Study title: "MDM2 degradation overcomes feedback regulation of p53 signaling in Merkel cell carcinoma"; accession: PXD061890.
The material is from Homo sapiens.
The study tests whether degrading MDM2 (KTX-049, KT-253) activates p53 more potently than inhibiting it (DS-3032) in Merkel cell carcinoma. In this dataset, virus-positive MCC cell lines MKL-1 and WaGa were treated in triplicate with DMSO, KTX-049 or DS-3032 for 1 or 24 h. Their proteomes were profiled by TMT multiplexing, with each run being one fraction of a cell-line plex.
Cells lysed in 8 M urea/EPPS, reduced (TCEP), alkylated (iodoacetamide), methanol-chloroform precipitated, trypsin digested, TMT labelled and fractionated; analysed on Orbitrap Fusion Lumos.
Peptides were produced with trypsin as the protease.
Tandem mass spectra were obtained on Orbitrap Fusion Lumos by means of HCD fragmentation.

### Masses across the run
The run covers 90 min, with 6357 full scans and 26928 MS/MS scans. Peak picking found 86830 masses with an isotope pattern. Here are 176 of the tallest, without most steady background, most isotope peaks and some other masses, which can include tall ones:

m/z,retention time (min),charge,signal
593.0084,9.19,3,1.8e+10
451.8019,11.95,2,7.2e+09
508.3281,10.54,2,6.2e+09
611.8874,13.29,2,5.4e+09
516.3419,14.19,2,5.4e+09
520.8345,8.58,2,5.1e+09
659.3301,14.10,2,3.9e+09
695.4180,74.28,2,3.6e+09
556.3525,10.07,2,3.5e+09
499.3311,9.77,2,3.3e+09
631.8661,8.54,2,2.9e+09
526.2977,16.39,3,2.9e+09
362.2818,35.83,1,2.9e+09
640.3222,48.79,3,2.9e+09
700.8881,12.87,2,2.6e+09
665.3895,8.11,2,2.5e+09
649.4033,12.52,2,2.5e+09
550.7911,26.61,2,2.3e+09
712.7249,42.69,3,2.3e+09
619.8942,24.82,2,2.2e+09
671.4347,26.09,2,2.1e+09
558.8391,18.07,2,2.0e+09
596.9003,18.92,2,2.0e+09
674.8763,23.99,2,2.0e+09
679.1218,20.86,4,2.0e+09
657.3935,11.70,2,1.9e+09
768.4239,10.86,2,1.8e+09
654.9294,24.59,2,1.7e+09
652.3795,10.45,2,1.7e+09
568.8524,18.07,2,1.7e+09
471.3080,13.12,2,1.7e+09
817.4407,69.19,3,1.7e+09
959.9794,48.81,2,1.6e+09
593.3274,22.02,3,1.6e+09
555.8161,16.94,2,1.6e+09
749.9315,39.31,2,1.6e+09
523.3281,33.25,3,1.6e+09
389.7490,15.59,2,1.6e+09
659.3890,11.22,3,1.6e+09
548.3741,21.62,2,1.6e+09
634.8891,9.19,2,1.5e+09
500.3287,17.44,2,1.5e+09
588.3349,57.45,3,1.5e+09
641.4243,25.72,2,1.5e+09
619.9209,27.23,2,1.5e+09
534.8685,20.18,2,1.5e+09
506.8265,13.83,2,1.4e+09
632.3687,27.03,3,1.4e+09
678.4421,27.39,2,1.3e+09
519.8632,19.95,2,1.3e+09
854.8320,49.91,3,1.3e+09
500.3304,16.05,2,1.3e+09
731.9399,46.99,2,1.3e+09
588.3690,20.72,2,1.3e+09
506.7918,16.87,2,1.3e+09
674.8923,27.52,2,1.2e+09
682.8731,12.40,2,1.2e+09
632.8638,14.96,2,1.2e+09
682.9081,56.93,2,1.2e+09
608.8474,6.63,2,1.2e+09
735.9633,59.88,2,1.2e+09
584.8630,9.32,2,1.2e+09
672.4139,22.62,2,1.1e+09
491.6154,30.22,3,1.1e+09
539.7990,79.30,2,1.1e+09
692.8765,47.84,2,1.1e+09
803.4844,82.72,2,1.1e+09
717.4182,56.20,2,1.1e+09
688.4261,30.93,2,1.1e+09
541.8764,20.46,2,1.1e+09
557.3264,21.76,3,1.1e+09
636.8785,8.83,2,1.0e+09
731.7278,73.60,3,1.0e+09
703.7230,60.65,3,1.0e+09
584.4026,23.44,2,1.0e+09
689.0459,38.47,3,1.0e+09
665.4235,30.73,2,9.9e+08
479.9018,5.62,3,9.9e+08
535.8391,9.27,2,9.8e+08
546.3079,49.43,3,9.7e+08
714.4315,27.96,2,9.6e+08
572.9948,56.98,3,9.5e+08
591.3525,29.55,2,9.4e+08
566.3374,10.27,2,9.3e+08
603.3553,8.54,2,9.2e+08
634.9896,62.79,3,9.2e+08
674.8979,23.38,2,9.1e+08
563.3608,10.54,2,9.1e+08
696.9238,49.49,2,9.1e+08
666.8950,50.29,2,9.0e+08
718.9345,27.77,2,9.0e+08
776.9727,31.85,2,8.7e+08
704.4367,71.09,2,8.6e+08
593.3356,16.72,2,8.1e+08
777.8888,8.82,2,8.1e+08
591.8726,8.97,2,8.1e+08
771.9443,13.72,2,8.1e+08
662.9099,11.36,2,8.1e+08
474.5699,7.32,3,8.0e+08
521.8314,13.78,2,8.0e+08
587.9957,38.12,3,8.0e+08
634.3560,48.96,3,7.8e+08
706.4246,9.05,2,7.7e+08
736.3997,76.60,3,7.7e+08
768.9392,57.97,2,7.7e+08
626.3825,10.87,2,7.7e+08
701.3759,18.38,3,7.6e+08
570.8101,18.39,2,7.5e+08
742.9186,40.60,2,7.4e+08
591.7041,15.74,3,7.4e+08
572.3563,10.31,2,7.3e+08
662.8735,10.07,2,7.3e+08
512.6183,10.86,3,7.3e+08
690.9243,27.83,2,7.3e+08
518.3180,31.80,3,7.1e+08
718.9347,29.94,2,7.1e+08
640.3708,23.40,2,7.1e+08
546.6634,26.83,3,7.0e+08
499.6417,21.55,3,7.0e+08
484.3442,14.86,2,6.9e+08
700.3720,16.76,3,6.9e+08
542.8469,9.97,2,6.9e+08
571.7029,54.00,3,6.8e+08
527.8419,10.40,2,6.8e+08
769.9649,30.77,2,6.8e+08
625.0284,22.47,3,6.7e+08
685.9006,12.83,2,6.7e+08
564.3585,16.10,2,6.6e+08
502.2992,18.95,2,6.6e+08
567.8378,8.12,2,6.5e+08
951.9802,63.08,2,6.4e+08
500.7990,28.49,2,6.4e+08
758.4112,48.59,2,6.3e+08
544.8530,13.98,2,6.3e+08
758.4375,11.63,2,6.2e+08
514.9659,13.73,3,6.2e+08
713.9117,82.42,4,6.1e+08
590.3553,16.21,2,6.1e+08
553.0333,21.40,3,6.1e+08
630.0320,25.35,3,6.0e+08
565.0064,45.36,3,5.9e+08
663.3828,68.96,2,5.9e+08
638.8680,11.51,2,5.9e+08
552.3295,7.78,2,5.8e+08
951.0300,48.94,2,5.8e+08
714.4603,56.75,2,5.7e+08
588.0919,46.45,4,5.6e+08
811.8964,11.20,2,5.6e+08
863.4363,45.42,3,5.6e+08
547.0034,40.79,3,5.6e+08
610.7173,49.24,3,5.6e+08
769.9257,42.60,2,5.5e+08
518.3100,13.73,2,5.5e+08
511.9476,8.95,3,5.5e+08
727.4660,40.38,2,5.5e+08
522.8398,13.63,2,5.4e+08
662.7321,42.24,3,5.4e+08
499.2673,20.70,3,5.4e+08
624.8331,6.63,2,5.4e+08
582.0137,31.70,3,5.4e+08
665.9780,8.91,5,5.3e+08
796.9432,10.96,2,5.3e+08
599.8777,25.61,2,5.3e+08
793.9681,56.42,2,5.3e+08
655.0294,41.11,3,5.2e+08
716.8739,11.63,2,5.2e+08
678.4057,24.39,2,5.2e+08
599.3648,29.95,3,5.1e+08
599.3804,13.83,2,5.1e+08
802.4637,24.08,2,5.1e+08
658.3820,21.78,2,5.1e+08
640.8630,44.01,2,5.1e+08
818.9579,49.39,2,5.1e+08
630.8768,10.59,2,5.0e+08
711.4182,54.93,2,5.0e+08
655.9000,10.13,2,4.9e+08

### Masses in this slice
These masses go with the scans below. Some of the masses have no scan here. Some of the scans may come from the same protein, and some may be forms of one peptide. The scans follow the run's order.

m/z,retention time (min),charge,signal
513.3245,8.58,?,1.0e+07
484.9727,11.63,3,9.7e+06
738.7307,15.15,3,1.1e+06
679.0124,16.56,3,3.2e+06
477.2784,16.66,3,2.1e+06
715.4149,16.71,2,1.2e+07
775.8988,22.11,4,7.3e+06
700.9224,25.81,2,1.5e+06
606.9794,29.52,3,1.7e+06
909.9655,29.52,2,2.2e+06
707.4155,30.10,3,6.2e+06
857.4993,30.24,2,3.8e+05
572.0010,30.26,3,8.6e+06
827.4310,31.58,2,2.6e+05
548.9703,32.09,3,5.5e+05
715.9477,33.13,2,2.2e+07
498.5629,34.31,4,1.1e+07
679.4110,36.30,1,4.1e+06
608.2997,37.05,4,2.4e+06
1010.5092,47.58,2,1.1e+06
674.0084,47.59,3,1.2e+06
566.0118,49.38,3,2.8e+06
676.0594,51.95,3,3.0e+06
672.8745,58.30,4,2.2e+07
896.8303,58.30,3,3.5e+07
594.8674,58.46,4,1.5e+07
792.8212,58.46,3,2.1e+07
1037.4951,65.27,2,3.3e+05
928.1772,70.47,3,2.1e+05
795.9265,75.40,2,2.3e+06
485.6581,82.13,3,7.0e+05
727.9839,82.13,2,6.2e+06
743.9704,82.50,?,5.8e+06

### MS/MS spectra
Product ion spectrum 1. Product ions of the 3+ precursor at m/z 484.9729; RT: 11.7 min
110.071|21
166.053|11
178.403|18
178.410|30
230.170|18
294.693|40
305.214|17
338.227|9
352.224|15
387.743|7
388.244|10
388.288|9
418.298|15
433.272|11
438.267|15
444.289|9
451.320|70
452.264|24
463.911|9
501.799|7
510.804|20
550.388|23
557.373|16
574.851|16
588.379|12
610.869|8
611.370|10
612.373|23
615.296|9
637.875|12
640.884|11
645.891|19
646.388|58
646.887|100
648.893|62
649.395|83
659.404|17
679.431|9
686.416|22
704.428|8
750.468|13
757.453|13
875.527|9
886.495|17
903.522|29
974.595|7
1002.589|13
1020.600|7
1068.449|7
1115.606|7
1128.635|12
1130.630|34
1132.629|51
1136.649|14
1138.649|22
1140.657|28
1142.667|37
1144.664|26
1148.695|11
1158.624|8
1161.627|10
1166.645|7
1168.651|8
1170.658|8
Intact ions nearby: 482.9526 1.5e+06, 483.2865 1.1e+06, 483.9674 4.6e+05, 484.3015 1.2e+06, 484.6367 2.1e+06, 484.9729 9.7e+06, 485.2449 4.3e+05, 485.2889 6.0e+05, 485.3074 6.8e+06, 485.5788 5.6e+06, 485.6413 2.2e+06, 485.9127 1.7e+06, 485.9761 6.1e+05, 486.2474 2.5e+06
Potential peptides: {"(+304.21)-RLEAEVK(+304.21)": "98%"}
Explained peaks:
451.320 y1
903.522 b5
452.264 b5++
550.388 y2
686.416 b3-NH3
886.495 b5-NH3
305.214 whole tag
557.373 b2-NH3
352.224 b3++
757.453 b4-NH3
750.468 y4
1002.589 b6
679.431 y3
875.527 a5
387.743 b4++
501.799 b6++
974.595 a6

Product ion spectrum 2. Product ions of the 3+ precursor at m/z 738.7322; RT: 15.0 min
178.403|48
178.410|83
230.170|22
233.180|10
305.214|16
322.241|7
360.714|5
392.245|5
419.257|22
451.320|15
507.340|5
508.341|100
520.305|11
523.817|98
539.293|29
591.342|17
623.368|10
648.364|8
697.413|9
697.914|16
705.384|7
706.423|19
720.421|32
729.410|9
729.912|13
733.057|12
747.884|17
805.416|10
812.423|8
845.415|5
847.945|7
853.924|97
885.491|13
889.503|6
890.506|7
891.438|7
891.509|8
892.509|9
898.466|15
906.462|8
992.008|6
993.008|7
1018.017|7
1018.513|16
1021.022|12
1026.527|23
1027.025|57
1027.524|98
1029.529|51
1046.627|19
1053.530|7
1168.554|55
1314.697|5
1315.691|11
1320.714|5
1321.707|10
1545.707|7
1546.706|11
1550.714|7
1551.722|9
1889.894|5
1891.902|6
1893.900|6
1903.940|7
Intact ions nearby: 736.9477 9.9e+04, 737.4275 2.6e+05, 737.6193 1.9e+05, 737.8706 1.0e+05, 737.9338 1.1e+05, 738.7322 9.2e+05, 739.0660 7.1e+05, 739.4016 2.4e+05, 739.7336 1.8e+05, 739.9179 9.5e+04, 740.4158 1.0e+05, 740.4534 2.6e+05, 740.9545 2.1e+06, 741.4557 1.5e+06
Potential peptides: {"(+304.21)-NTAGGSNFDGLRPN(+0.98)GK(+304.21)": "99%"}
Explained peaks:
508.341 y2
523.817 y7++
853.924 b14++
1168.554 b9
720.421 y4
419.257 b1
1046.627 y7
747.884 b12++
591.342 b3
305.214 whole tag
451.320 y1
898.466 y15++
733.057 precursor-NH3+++
520.305 b2
623.368 y3
906.462 b7
812.423 y13++
648.364 b4
847.945 y14++
705.384 b5
1053.530 b8
360.714 y4++
845.415 b14-NH3++

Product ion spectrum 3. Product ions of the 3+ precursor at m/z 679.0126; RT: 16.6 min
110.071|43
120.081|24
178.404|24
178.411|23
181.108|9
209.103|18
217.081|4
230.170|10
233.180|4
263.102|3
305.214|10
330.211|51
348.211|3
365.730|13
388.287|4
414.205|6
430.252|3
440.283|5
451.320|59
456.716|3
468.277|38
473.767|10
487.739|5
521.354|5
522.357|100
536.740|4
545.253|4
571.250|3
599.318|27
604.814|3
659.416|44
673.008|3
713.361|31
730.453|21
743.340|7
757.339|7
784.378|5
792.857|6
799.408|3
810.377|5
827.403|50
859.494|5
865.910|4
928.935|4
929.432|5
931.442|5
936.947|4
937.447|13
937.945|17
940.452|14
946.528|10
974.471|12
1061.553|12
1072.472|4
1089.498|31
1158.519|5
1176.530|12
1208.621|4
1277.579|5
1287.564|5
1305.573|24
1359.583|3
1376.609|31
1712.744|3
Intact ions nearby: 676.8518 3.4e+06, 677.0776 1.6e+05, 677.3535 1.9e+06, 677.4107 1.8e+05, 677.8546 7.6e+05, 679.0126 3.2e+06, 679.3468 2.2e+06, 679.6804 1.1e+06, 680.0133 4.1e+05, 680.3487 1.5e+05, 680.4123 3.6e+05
Potential peptides: {"(+304.21)-YMNNFDSEAHAK(+304.21)": "99%"}
Explained peaks:
522.357 y2
451.320 y1
330.211 y3++
827.403 b4
659.416 y3
110.071 imm(H)
468.277 b1
1089.498 b6
1376.609 b9
713.361 b3
599.318 b2
1305.573 b8
120.081 imm(F)
730.453 y4
209.103 internal AH
365.730 y4++
974.471 b5
1176.530 b7
1061.553 y7
473.767 y6++
946.528 y6
305.214 whole tag
181.108 internal AH-CO
757.339 b10++
792.857 b11++
859.494 y5
1277.579 a8
1158.519 b7-H2O
440.283 a1
784.378 y11++
1287.564 b8-H2O
810.377 b4-NH3
1072.472 b6-NH3
1208.621 y8
217.081 internal SE
673.008 precursor-H2O+++
1359.583 b9-NH3
799.408 a4
430.252 y5++
604.814 y8++
263.102 internal FD

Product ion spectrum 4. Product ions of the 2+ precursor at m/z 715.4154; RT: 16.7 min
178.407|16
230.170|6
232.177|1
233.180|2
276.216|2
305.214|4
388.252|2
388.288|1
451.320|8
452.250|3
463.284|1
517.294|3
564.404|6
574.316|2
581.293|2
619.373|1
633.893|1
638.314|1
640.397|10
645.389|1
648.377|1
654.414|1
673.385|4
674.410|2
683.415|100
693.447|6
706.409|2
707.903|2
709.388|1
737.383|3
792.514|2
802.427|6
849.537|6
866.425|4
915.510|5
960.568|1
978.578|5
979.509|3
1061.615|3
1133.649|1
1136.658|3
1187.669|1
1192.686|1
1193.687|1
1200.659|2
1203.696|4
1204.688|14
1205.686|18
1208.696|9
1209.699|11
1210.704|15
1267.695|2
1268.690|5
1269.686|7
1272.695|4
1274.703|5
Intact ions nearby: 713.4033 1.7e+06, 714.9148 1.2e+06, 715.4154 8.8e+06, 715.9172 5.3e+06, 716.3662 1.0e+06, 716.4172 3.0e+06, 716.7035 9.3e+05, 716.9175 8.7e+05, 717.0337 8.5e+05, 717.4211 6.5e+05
Potential peptides: {"(+304.21)-M(+15.99)EGVELK(+304.21)": "99%"}
Explained peaks:
683.415 precursor-CH4SO++
451.320 y1
564.404 y2
802.427 b5-CH4SO
693.447 y3
849.537 y5
978.578 y6
915.510 b6-CH4SO
673.385 b4-CH4SO
305.214 whole tag
866.425 b5
979.509 b6
517.294 b2-CH4SO
737.383 b4
452.250 b1
388.252 y4-NH3++
581.293 b2
706.409 precursor-H2O++
574.316 b3-CH4SO
792.514 y4
960.568 y6-H2O
709.388 a4
638.314 b3

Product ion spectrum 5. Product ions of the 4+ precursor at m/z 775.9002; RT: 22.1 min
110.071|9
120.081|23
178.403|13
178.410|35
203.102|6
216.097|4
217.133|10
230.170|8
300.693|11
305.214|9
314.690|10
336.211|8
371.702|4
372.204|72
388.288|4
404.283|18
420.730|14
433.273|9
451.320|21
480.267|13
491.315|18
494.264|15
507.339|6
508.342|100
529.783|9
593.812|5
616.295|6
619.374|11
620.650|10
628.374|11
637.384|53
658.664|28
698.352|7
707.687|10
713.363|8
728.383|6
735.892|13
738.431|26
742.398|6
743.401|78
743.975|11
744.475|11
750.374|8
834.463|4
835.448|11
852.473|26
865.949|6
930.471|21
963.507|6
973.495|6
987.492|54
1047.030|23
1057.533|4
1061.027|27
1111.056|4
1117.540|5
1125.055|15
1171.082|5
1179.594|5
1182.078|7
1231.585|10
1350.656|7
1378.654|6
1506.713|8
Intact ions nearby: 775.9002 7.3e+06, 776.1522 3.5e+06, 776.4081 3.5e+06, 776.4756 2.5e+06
Potential peptides: {"(+304.21)-VSHDPFAQQRPYENFQNTEGK(+304.21)": "99%"}
Explained peaks:
508.342 y2
743.401 b4
372.204 b4++
987.492 b14++
637.384 y3
658.664 b14+++
1061.027 b15++
738.431 y4
852.473 y5
120.081 imm(F)
930.471 b13++
451.320 y1
404.283 b1
491.315 b2
1125.055 b16++
494.264 b6++
420.730 b5++
735.892 b10++
835.448 y5-NH3
628.374 b3
619.374 y3-H2O
620.650 b13+++
314.690 b3++
707.687 b15+++
529.783 b7++
110.071 imm(H)
305.214 whole tag
750.374 b16+++
1182.078 b17++
728.383 internal PFAQQR
865.949 b12++
963.507 y6-NH3
1171.082 y17-NH3++
593.812 b8++
1179.594 y17++
216.097 internal NT
834.463 y5-H2O
1057.533 y15++

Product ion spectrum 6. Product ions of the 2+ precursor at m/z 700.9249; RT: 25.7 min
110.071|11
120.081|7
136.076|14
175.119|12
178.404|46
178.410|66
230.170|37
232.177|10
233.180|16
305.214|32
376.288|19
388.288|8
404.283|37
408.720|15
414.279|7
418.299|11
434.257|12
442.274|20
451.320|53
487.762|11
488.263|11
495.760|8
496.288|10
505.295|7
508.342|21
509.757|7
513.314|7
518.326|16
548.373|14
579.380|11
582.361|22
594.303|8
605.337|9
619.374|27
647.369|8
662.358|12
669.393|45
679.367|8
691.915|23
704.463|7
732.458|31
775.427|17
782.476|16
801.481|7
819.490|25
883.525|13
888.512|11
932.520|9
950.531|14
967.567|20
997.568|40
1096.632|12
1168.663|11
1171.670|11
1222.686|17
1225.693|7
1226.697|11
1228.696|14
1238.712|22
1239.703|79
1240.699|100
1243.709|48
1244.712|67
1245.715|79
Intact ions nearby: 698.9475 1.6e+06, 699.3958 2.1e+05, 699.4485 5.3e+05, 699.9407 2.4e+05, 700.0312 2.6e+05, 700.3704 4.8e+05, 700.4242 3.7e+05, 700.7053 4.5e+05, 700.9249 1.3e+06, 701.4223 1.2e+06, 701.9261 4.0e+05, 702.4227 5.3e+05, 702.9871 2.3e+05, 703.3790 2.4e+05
Potential peptides: {"(+304.21)-VNTLSMK(+304.21)": "99%"}
Explained peaks:
451.320 y1
669.393 y3
997.568 y6
404.283 b1
305.214 whole tag
732.458 b4
619.374 b3
819.490 b5
691.915 precursor-H2O++
582.361 y2
376.288 a1
782.476 y4
518.326 b2
950.531 b6
883.525 y5
932.520 b6-H2O
704.463 a4
801.481 b5-H2O
Looks chimeric with: (+304.21)-EAAAAGLPGLAR, charge 2, m/z 700.91; its peaks: y1 175.119, b2 505.295, y5 513.314, b4 647.369, b6 775.427, b7 888.512, y11 967.567

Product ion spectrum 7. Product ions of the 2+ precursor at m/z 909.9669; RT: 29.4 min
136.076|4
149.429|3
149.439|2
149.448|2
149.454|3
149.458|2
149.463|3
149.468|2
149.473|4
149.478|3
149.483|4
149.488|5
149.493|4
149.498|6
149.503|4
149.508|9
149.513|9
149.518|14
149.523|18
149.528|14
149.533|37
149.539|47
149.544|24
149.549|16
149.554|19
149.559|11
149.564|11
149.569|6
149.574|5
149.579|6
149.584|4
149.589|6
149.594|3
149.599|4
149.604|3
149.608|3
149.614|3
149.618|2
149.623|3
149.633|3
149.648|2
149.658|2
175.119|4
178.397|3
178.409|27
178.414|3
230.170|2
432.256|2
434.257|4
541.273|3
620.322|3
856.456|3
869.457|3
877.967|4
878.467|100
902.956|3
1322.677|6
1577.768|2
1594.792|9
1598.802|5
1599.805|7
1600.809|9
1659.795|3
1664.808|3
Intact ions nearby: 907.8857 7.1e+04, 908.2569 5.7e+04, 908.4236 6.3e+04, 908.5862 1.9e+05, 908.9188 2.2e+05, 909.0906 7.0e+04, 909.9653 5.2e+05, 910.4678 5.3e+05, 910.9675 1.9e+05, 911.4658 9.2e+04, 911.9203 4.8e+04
Potential peptides: {"(+304.21)-EGEFTLSAM(+15.99)TSGIR": "90%"}
Explained peaks:
434.257 b1
175.119 y1
877.967 precursor-CH4SO++
620.322 b3
432.256 y4

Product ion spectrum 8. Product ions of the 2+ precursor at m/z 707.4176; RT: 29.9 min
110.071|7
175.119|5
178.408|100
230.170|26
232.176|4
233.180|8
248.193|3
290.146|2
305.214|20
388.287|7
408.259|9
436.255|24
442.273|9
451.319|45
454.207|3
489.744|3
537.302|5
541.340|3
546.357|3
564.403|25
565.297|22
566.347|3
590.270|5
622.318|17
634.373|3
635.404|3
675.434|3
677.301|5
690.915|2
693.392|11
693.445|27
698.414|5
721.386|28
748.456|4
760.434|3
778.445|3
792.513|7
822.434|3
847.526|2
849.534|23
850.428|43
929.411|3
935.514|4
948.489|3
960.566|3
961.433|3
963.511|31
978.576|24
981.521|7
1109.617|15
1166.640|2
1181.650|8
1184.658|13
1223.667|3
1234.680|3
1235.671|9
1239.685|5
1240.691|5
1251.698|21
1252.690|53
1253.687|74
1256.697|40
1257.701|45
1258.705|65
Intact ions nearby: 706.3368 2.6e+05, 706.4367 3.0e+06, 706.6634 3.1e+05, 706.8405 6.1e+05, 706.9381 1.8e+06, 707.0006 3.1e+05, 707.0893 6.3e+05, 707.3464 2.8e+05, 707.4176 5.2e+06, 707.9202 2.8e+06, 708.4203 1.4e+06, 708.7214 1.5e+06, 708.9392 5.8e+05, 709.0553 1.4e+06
Compared with scan 4, this peptide measures about 16.00 Da lighter. Shared peaks include scan 4's y1, y2, y3, y4, y5 and y6. Moved by the same mass: scan 4's b1 to 436.255, b2 to 565.297, b3 to 622.318, b4 to 721.386, b5 to 850.428.
Potential peptides: {"(+304.21)-MEGVELK(+304.21)": "99%"}
Explained peaks:
451.319 y1
850.428 b5
963.511 b6
721.386 b4
693.445 y3
564.403 y2
978.576 y6
436.255 b1
849.534 y5
565.297 b2
305.214 whole tag
622.318 b3
693.392 a4
408.259 a1
792.513 y4
537.302 a2
698.414 precursor-H2O++
935.514 a6
822.434 a5
675.434 y3-H2O
960.566 y6-H2O

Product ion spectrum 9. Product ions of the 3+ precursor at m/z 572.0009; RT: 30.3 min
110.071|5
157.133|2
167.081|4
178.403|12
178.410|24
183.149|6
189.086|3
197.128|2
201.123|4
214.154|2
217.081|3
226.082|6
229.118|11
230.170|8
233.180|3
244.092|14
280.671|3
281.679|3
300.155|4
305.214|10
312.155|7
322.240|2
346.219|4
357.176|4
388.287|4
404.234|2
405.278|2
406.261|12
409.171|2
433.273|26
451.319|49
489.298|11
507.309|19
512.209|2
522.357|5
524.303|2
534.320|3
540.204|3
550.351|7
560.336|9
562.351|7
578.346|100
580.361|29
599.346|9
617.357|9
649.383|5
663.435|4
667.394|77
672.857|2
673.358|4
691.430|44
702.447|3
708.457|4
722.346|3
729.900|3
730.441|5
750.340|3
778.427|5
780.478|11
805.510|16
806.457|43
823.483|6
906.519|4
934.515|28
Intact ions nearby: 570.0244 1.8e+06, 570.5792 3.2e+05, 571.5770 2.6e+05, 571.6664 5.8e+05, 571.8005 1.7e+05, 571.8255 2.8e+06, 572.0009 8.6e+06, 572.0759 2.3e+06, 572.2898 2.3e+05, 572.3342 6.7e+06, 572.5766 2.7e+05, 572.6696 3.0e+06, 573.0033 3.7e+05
Potential peptides: {"(+304.21)-TTALDQLSEK(+304.21)": "99%"}
Explained peaks:
578.346 b3
667.394 y3
451.319 y1
691.430 b4
806.457 b5
580.361 y2
934.515 b6
507.309 b2
244.092 internal DQ
406.261 b1
780.478 y4
489.298 b2-H2O
229.118 internal LD
305.214 whole tag
560.336 b3-H2O
562.351 y2-H2O
550.351 a3
649.383 y3-H2O
663.435 a4
357.176 internal LDQ
201.123 internal LS
906.519 a6
300.155 internal ALD
281.679 y2-H2O++
189.086 internal SE-CO
217.081 internal SE

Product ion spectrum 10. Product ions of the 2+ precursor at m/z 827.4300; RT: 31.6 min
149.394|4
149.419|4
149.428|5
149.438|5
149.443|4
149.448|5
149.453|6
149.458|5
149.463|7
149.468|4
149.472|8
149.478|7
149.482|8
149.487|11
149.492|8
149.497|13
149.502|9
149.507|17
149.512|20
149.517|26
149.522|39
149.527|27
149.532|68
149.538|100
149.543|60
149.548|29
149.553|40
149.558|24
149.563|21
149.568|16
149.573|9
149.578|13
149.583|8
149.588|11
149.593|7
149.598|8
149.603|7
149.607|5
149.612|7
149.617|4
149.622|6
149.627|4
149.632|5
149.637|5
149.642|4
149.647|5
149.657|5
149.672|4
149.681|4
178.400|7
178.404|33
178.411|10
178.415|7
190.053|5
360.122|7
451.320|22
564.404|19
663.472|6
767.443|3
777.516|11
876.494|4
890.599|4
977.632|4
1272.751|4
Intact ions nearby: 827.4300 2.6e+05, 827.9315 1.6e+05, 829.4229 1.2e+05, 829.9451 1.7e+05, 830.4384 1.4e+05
Potential peptides: {"(+42.01)-M(+15.99)QPDM(+15.99)SLNVIK(+304.21)": "90%"}
Explained peaks:
451.320 y1
564.404 y2
777.516 y4
663.472 y3
190.053 b1
890.599 y5
977.632 y6
1272.751 y9-CH4SO

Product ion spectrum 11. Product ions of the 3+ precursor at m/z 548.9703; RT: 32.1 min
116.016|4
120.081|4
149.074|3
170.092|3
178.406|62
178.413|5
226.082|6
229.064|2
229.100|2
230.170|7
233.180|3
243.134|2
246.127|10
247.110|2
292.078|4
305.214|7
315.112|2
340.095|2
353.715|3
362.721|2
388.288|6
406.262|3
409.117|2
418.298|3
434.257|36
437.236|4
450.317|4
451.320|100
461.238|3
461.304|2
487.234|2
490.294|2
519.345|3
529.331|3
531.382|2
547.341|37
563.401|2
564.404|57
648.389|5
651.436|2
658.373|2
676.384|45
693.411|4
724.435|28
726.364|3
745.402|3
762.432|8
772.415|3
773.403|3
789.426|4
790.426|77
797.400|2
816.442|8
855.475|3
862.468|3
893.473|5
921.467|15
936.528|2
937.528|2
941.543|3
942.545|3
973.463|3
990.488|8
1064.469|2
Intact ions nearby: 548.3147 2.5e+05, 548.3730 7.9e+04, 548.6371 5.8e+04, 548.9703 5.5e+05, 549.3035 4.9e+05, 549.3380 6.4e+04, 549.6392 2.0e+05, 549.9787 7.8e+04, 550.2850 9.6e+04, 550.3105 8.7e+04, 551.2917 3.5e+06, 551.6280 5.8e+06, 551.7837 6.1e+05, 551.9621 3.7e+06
Potential peptides: {"(+304.21)-EIENMC(+57.02)LK(+304.21)": "99%"}
Explained peaks:
451.320 y1
790.426 b4
564.404 y2
676.384 b3
547.341 b2
434.257 b1
724.435 y3
921.467 b5
762.432 a4
305.214 whole tag
648.389 a3
893.473 a5
292.078 internal MC(+57.02)
529.331 b2-H2O
406.262 a1
773.403 b4-NH3
519.345 a2
772.415 b4-H2O
855.475 y4
362.721 y3++
243.134 internal IE
658.373 b3-H2O
1064.469 b6-NH3

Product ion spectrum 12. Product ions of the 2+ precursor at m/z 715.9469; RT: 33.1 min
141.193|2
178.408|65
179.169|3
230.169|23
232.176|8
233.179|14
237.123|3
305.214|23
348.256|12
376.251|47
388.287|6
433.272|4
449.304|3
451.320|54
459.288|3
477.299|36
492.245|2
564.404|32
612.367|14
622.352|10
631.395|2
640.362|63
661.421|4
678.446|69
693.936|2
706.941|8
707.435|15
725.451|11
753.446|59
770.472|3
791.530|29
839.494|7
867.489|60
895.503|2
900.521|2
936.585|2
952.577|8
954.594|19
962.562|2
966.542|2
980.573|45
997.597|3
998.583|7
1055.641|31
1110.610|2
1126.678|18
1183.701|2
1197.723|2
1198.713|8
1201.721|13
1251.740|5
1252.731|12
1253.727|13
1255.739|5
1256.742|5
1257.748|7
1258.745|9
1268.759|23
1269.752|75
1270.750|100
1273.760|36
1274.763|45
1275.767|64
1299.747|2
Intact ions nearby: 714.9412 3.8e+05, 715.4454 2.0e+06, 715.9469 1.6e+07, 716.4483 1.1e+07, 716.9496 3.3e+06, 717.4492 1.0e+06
Potential peptides: {"(+304.21)-ATYINLK(+304.21)": "99%"}
Explained peaks:
678.446 y3
640.362 b3
867.489 b5
753.446 b4
451.320 y1
376.251 b1
980.573 b6
477.299 b2
564.404 y2
1055.641 y6
791.530 y4
305.214 whole tag
954.594 y5
707.435 precursor-NH3++
612.367 a3
348.256 a1
725.451 a4
622.352 b3-H2O
952.577 a6
706.941 precursor-H2O++
839.494 a5
661.421 y3-NH3
449.304 a2
459.288 b2-H2O
492.245 internal TYIN
962.562 b6-H2O

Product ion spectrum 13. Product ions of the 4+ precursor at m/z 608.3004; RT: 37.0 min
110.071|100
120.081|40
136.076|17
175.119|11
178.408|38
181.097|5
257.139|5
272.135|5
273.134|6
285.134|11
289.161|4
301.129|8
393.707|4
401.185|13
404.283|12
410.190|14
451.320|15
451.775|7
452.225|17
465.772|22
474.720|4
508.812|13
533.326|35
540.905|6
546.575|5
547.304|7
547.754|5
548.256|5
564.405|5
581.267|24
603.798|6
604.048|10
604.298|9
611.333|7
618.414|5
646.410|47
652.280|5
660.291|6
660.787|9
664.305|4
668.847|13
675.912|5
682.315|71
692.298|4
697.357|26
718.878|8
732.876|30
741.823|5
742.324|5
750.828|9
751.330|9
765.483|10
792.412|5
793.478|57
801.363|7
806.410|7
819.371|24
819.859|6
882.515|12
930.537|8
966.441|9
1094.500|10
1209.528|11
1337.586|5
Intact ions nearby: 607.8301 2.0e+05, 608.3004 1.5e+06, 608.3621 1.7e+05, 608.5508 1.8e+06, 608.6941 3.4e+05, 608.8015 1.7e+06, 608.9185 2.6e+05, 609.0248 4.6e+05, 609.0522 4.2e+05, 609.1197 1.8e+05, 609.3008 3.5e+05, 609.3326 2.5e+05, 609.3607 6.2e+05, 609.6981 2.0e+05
Potential peptides: {"(+304.21)-VELFHYQDGAFHTEYNR": "99%"}
Explained peaks:
110.071 imm(H)
682.315 y5
793.478 b4
646.410 b3
120.081 imm(F)
533.326 b2
732.876 b10++
697.357 b9++
581.267 y4
819.371 y6
465.772 b5++
452.225 y3
136.076 imm(Y)
410.190 y6++
401.185 y6-H2O++
668.847 b8++
404.283 b1
175.119 y1
1209.528 y10
285.134 internal FH
604.048 precursor-NH3++++
765.483 a4
1094.500 y9
604.298 precursor-NH3++++ M+1
751.330 y12++ M+1
660.787 y11-NH3++
750.828 y12++
966.441 y7
301.129 internal HY
930.537 b5
547.304 b6++
801.363 y6-H2O
806.410 b11++
611.333 b7++
273.134 internal HY-CO
603.798 precursor-H2O++++
660.291 y11-H2O++
742.324 y12-H2O++ M+1
741.823 y12-H2O++
257.139 internal FH-CO
546.575 y13+++
618.414 a3
272.135 y2-NH3
548.256 y9++ M+1
547.754 y9++
1337.586 y11
289.161 y2
474.720 y7-H2O++
664.305 y5-H2O

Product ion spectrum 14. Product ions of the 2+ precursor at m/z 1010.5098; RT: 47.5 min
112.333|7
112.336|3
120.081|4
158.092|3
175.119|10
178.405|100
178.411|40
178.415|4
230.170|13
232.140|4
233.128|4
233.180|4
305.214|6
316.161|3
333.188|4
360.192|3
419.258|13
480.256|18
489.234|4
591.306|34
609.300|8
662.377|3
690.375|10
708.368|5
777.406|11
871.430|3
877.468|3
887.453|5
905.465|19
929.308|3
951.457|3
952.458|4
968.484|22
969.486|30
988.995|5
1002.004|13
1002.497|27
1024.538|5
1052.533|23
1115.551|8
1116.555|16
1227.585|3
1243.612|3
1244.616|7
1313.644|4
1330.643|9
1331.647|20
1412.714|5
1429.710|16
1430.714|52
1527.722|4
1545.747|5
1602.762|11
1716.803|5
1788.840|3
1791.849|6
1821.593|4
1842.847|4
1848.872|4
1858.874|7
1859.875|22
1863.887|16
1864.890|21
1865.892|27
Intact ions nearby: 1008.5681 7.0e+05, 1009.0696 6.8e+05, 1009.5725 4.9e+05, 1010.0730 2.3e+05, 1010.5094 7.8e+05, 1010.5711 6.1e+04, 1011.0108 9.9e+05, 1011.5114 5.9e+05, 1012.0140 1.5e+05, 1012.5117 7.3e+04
Potential peptides: {"(+304.21)-NGDVSQFPYVEFTGR": "99%"}
Explained peaks:
591.306 b3
1002.497 precursor-NH3++ M+1
1052.533 b7
968.484 y8
905.465 b6
480.256 y4
1429.710 y12
1002.004 precursor-NH3++
419.258 b1
777.406 b5
690.375 b4
175.119 y1
1330.643 y11
609.300 y5
1115.551 y9
305.214 whole tag
708.368 y6
887.453 b6-H2O
1024.538 a7
232.140 y2
333.188 y3
489.234 internal PYVE
952.458 y8-NH3 M+1
1527.722 y13-NH3
120.081 imm(F)
360.192 internal PYV
316.161 y3-NH3
951.457 y8-NH3
877.468 a6
158.092 y1-NH3
871.430 y7
662.377 a4
1243.612 y10

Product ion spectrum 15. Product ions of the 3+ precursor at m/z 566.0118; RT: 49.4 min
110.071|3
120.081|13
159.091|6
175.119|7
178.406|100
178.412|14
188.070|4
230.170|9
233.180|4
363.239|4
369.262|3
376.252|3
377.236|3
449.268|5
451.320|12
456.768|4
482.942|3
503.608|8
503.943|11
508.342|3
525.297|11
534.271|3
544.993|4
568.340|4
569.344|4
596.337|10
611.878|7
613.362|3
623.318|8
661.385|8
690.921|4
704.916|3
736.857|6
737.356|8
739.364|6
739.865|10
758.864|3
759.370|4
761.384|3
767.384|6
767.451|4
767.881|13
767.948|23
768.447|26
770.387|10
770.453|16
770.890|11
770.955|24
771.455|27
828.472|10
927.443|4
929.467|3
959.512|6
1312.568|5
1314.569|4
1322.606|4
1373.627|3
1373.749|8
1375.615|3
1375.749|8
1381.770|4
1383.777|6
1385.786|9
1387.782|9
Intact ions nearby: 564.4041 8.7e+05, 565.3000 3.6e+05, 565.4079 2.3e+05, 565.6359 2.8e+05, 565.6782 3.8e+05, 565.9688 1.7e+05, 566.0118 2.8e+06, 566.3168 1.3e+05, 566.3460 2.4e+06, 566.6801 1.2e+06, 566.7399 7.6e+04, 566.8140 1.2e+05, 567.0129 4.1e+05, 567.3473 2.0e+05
Potential peptides: {"(+304.21)-K(+304.21)MPSLGWLR": "90%"}
Explained peaks:
828.472 y7
175.119 y1
611.878 b6++
159.091 imm(W)
959.512 y8
369.262 b1++
704.916 b7++

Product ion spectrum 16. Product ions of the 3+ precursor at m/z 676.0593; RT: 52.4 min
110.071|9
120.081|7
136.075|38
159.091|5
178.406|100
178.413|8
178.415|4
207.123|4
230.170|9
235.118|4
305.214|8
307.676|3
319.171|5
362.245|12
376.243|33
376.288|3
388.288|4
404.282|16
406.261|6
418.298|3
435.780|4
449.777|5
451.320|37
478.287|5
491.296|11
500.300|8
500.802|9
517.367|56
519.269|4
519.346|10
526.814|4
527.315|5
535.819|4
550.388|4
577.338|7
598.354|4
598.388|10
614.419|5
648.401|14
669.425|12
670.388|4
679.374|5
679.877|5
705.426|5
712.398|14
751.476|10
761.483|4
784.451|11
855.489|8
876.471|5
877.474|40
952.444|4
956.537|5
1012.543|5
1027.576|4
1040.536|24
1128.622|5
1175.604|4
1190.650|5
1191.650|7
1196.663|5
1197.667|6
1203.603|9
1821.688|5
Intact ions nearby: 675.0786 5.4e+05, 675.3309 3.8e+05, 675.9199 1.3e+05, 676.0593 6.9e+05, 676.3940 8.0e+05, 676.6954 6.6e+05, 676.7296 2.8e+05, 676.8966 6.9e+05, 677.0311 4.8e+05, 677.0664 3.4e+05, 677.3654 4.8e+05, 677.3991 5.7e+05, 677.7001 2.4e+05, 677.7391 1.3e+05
Potential peptides: {"(+304.21)-VIPHFTATADAFK(+304.21)": "99%"}
Explained peaks:
517.367 b2
451.320 y1
376.243 b4++
404.282 b1
669.425 y3
784.451 y4
491.296 b6-H2O++
598.388 y2
751.476 b4
500.802 b6++ M+1
110.071 imm(H)
500.300 b6++
855.489 y5
305.214 whole tag
577.338 b8-H2O++
120.081 imm(F)
679.877 b10++ M+1
679.374 b10++
956.537 y6
449.777 b5++
614.419 b3
527.315 b7-H2O++ M+1
1128.622 y8
535.819 b7++
670.388 precursor-NH3+++
526.814 b7-H2O++
1027.576 y7
376.288 a1

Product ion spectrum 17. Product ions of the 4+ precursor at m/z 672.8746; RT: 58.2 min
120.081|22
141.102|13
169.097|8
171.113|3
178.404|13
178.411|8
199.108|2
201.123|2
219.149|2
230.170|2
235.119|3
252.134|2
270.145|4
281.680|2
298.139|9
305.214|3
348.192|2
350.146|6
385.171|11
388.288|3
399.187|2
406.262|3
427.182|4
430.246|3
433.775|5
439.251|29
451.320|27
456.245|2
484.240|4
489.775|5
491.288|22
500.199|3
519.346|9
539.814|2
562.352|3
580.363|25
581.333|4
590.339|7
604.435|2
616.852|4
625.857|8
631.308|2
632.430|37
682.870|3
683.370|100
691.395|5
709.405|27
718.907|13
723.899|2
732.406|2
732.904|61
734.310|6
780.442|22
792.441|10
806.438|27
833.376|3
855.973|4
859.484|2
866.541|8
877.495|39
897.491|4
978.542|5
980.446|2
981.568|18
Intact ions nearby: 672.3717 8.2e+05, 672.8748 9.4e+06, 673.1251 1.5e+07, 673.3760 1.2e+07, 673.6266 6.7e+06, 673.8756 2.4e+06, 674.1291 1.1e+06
Potential peptides: {"(+304.21)-TLLPHDPTADVFVTPAEEK(+304.21)": "99%"}
Explained peaks:
683.370 b10++
732.904 b11++
877.495 y5
632.430 b3
439.251 y5++
806.438 b12++
451.320 y1
709.405 y3
580.363 y2
780.442 y4
491.288 b6++
120.081 imm(F)
981.568 b6
141.102 internal PA-CO
385.171 internal DPTA
519.346 b2
298.139 internal PAE
169.097 internal PA
625.857 b9++
866.541 b5
590.339 b8++
350.146 internal PHD
489.775 y6++
691.395 y3-H2O
433.775 b5++
978.542 y6
855.973 b13++
270.145 internal PTA
484.240 internal PTADV
616.852 b9-H2O++
427.182 internal PAEE
897.491 b14-H2O++
581.333 b8-H2O++
430.246 y5-H2O++
235.119 internal PH
562.352 y2-H2O
305.214 whole tag
406.262 b1
171.113 internal PT-CO
199.108 internal PT
201.123 internal VT
399.187 internal TPAE
631.308 internal PTADVF
604.435 a3
252.134 internal PTA-H2O
859.484 y5-H2O
723.899 b11-H2O++
539.814 b7++
281.680 y2-H2O++
348.192 internal FVT

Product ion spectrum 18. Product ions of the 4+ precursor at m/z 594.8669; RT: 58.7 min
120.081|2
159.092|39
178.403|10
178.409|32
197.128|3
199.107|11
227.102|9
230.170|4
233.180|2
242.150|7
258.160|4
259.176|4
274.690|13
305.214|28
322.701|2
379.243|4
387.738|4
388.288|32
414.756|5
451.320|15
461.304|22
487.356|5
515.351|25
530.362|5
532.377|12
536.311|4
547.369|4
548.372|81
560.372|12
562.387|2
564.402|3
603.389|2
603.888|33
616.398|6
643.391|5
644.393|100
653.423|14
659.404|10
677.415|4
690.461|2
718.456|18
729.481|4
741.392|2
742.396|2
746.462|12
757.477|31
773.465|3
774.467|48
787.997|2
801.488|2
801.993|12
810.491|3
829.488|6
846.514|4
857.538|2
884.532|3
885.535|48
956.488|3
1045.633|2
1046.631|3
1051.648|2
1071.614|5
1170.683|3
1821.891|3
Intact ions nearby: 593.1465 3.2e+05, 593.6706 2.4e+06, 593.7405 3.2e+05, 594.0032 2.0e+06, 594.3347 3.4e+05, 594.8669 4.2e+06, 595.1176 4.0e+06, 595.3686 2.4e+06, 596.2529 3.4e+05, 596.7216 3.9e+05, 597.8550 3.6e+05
Potential peptides: {"(+304.21)-PIEIQWVK(+304.21)PEPK(+304.21)": "99%"}
Explained peaks:
644.393 b3
548.372 y2
885.535 b5
774.467 y4
159.092 imm(W)
603.888 y5++
757.477 b4
305.214 whole tag
515.351 b2
718.456 internal WVK(+304.21)
451.320 y1
653.423 y6++
274.690 y2++
801.993 b8++
746.462 y7++
532.377 internal VK(+304.21)
199.107 internal PE-CO
659.404 y3-H2O
227.102 internal PE
242.150 internal IQ
616.398 a3
1071.614 b6
487.356 a2
530.362 y2-H2O
729.481 a4
387.738 y4++
846.514 internal QWVK(+304.21)
677.415 y3
810.491 y8++
1170.683 b7
857.538 a5
801.488 y8-H2O++

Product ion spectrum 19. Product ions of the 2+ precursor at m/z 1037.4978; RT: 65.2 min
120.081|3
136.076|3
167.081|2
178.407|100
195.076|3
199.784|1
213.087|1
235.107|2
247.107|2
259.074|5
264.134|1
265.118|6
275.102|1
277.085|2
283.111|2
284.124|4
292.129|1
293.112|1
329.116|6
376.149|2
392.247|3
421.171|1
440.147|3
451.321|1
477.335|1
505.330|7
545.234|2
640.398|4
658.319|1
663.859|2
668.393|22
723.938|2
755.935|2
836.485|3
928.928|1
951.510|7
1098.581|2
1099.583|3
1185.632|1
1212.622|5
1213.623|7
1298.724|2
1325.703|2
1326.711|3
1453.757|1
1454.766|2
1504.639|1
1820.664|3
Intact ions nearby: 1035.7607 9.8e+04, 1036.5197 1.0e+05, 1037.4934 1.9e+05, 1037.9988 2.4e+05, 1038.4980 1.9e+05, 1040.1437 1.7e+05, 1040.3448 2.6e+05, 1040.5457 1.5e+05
Potential peptides: {"(+304.21)-SLYPADFNIQYEM(+15.99)Y": "99%"}
Explained peaks:
668.393 b3
951.510 b6
1213.623 b8 M+1
505.330 b2
329.116 y2
265.118 y2-CH4SO
1212.622 b8
284.124 internal PAD
640.398 a3
120.081 imm(F)
392.247 b1
836.485 b5
136.076 imm(Y)
440.147 y3-H2O
545.234 internal PADFN
1454.766 b10 M+1
1325.703 b9
1098.581 b7
658.319 internal PADFNI
1453.757 b10
421.171 internal QYE
477.335 a2

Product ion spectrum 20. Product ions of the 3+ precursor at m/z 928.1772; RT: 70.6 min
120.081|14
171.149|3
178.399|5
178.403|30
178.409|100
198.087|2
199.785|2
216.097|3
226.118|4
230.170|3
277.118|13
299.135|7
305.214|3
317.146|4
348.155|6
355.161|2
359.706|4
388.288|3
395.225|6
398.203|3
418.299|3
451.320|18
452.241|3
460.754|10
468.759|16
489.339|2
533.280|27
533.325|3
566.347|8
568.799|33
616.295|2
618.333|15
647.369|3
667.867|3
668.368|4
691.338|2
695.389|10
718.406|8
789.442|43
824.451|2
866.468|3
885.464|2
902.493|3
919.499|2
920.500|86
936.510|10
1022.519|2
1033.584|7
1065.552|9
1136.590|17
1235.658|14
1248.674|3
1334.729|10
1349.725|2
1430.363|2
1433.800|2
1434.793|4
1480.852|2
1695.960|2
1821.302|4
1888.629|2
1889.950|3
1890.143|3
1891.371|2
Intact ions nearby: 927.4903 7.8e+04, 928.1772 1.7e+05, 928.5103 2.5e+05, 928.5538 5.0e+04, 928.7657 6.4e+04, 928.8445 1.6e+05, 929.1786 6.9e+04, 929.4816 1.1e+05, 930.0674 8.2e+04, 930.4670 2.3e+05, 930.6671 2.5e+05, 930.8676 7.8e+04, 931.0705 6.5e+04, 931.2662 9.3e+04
Potential peptides: {"(+304.21)-IN(+0.98)NAAFEAVVVTNTIPQEDK(+304.21)": "95%"}
Explained peaks:
920.500 y5
789.442 b5
451.320 y1
1136.590 b8
120.081 imm(F)
1235.658 b9
277.118 internal FE
695.389 y3
936.510 b6
460.754 y5++
1334.729 b10
1065.552 b7
566.347 y2
718.406 b4
299.135 internal TNT-H2O
1033.584 y6
348.155 internal AFE
317.146 internal TNT
226.118 internal PQ
1434.793 b11 M+1
418.299 b1
902.493 y5-H2O
647.369 b3
305.214 whole tag
533.325 b2
452.241 y5-NH3++
216.097 internal TN
1248.674 y8
198.087 internal TN-H2O
1349.725 y9
1433.800 b11
355.161 internal PQE

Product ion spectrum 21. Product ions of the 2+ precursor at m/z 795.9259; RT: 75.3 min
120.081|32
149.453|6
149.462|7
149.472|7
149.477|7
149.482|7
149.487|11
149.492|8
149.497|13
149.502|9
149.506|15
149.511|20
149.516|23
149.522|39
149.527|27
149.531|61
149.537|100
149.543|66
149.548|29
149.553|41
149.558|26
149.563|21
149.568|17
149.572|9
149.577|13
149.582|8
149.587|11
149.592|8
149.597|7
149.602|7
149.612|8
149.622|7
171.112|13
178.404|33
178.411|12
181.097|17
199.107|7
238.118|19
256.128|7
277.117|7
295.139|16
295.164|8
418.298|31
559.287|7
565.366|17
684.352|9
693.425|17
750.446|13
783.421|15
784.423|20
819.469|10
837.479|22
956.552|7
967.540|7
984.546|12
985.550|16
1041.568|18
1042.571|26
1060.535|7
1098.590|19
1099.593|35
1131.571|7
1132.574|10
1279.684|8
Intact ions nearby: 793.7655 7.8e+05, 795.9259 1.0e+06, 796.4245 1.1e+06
Potential peptides: {"(+304.21)-IFQGSFGGPTLY": "99%"}
Explained peaks:
120.081 imm(F)
418.298 b1
837.479 b5
1098.590 b8
1041.568 b7
693.425 b3
565.366 b2
750.446 b4
984.546 b6
819.469 b5-H2O
295.164 y2
956.552 a6

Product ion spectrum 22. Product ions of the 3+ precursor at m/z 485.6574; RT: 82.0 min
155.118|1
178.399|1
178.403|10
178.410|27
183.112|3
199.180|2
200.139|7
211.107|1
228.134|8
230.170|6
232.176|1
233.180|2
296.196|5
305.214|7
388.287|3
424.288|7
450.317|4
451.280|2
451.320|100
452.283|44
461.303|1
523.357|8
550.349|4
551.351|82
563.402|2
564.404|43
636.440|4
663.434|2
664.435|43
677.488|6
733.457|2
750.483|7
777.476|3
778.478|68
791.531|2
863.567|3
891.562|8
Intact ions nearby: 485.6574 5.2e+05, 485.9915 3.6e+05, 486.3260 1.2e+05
Potential peptides: {"(+304.21)-FVLNLIK(+304.21)": "99%"}
Explained peaks:
451.320 y1
551.351 b2
778.478 b4
452.283 b1
664.435 b3
564.404 y2
228.134 internal LN
891.562 b5
523.357 a2
750.483 a4
305.214 whole tag
200.139 internal LN-CO
424.288 a1
677.488 y3
636.440 a3
863.567 a5
791.531 y4

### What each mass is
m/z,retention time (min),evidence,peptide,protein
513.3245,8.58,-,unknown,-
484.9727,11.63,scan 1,(+304.21)-RLEAEVK(+304.21),CENPF
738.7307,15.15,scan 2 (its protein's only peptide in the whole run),(+304.21)-NTAGGSNFDGLRPN(+0.98)GK(+304.21),INPP5B (rests on one peptide)
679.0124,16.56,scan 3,(+304.21)-YMNNFDSEAHAK(+304.21),INTS10
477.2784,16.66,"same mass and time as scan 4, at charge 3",(+304.21)-M(+15.99)EGVELK(+304.21),BNIP2
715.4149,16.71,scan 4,(+304.21)-M(+15.99)EGVELK(+304.21),BNIP2
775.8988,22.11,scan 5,(+304.21)-VSHDPFAQQRPYENFQNTEGK(+304.21),RIPK1
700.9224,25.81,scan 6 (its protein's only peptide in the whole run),(+304.21)-VNTLSMK(+304.21),PANK3 (rests on one peptide)
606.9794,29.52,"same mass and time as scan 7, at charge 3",(+304.21)-EGEFTLSAM(+15.99)TSGIR,MPRIP
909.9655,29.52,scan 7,(+304.21)-EGEFTLSAM(+15.99)TSGIR,MPRIP
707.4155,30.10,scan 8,(+304.21)-MEGVELK(+304.21),BNIP2
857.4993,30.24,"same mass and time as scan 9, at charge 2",(+304.21)-TTALDQLSEK(+304.21),CENPF
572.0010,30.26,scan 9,(+304.21)-TTALDQLSEK(+304.21),CENPF
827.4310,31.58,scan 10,(+42.01)-M(+15.99)QPDM(+15.99)SLNVIK(+304.21),RIPK1
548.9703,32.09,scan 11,(+304.21)-EIENMC(+57.02)LK(+304.21),CENPF
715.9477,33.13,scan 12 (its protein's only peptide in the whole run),(+304.21)-ATYINLK(+304.21),CUEDC2 (rests on one peptide)
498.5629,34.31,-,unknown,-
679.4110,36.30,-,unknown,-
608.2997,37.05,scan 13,(+304.21)-VELFHYQDGAFHTEYNR,PDIA5
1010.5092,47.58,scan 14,(+304.21)-NGDVSQFPYVEFTGR,TMEM106B
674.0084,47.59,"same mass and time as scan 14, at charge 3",(+304.21)-NGDVSQFPYVEFTGR,TMEM106B
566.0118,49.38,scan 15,(+304.21)-K(+304.21)MPSLGWLR,BNIP2
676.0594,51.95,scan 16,(+304.21)-VIPHFTATADAFK(+304.21),PDIA5
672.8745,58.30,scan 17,(+304.21)-TLLPHDPTADVFVTPAEEK(+304.21),BRIX1
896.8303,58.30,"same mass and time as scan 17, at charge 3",(+304.21)-TLLPHDPTADVFVTPAEEK(+304.21),BRIX1
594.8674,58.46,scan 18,(+304.21)-PIEIQWVK(+304.21)PEPK(+304.21),BRIX1
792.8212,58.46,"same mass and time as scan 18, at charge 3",(+304.21)-PIEIQWVK(+304.21)PEPK(+304.21),BRIX1
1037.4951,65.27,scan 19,(+304.21)-SLYPADFNIQYEM(+15.99)Y,INTS10
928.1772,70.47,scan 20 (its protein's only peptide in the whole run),(+304.21)-IN(+0.98)NAAFEAVVVTNTIPQEDK(+304.21),PRPS2 (rests on one peptide)
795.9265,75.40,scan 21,(+304.21)-IFQGSFGGPTLY,BRIX1
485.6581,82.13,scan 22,(+304.21)-FVLNLIK(+304.21),BRIX1
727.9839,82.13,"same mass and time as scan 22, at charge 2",(+304.21)-FVLNLIK(+304.21),BRIX1
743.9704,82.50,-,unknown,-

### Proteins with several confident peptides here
- Scans 1, 9 and 11: 3 peptides of Centromere protein F (CENPF, P49454). These scans cover residues 180-186, 717-724 and 1974-1983 of its 3114 residues.
- Scans 3 and 19: 2 peptides of Integrator complex subunit 10 (INTS10, Q9NVR2). These scans cover residues 34-47 and 294-305 of its 710 residues.
- Scans 4, 8 and 15: 2 peptides of BCL2/adenovirus E1B 19 kDa protein-interacting protein 2 (BNIP2, Q12982). These scans cover residues 1-7 and 219-227 of its 314 residues.
- Scans 5 and 10: 2 peptides of Receptor-interacting serine/threonine-protein kinase 1 (RIPK1, Q13546). These scans cover residues 1-11 and 415-435 of its 671 residues.
- Scans 13 and 16: 2 peptides of Protein disulfide-isomerase A5 (PDIA5, Q14554). These scans cover residues 108-124 and 432-444 of its 519 residues.
- Scans 17, 18, 21 and 22: 4 peptides of Ribosome biogenesis protein BRX1 homolog (BRIX1, Q8TDN6). These scans cover residues 236-254 and 296-326 of its 353 residues.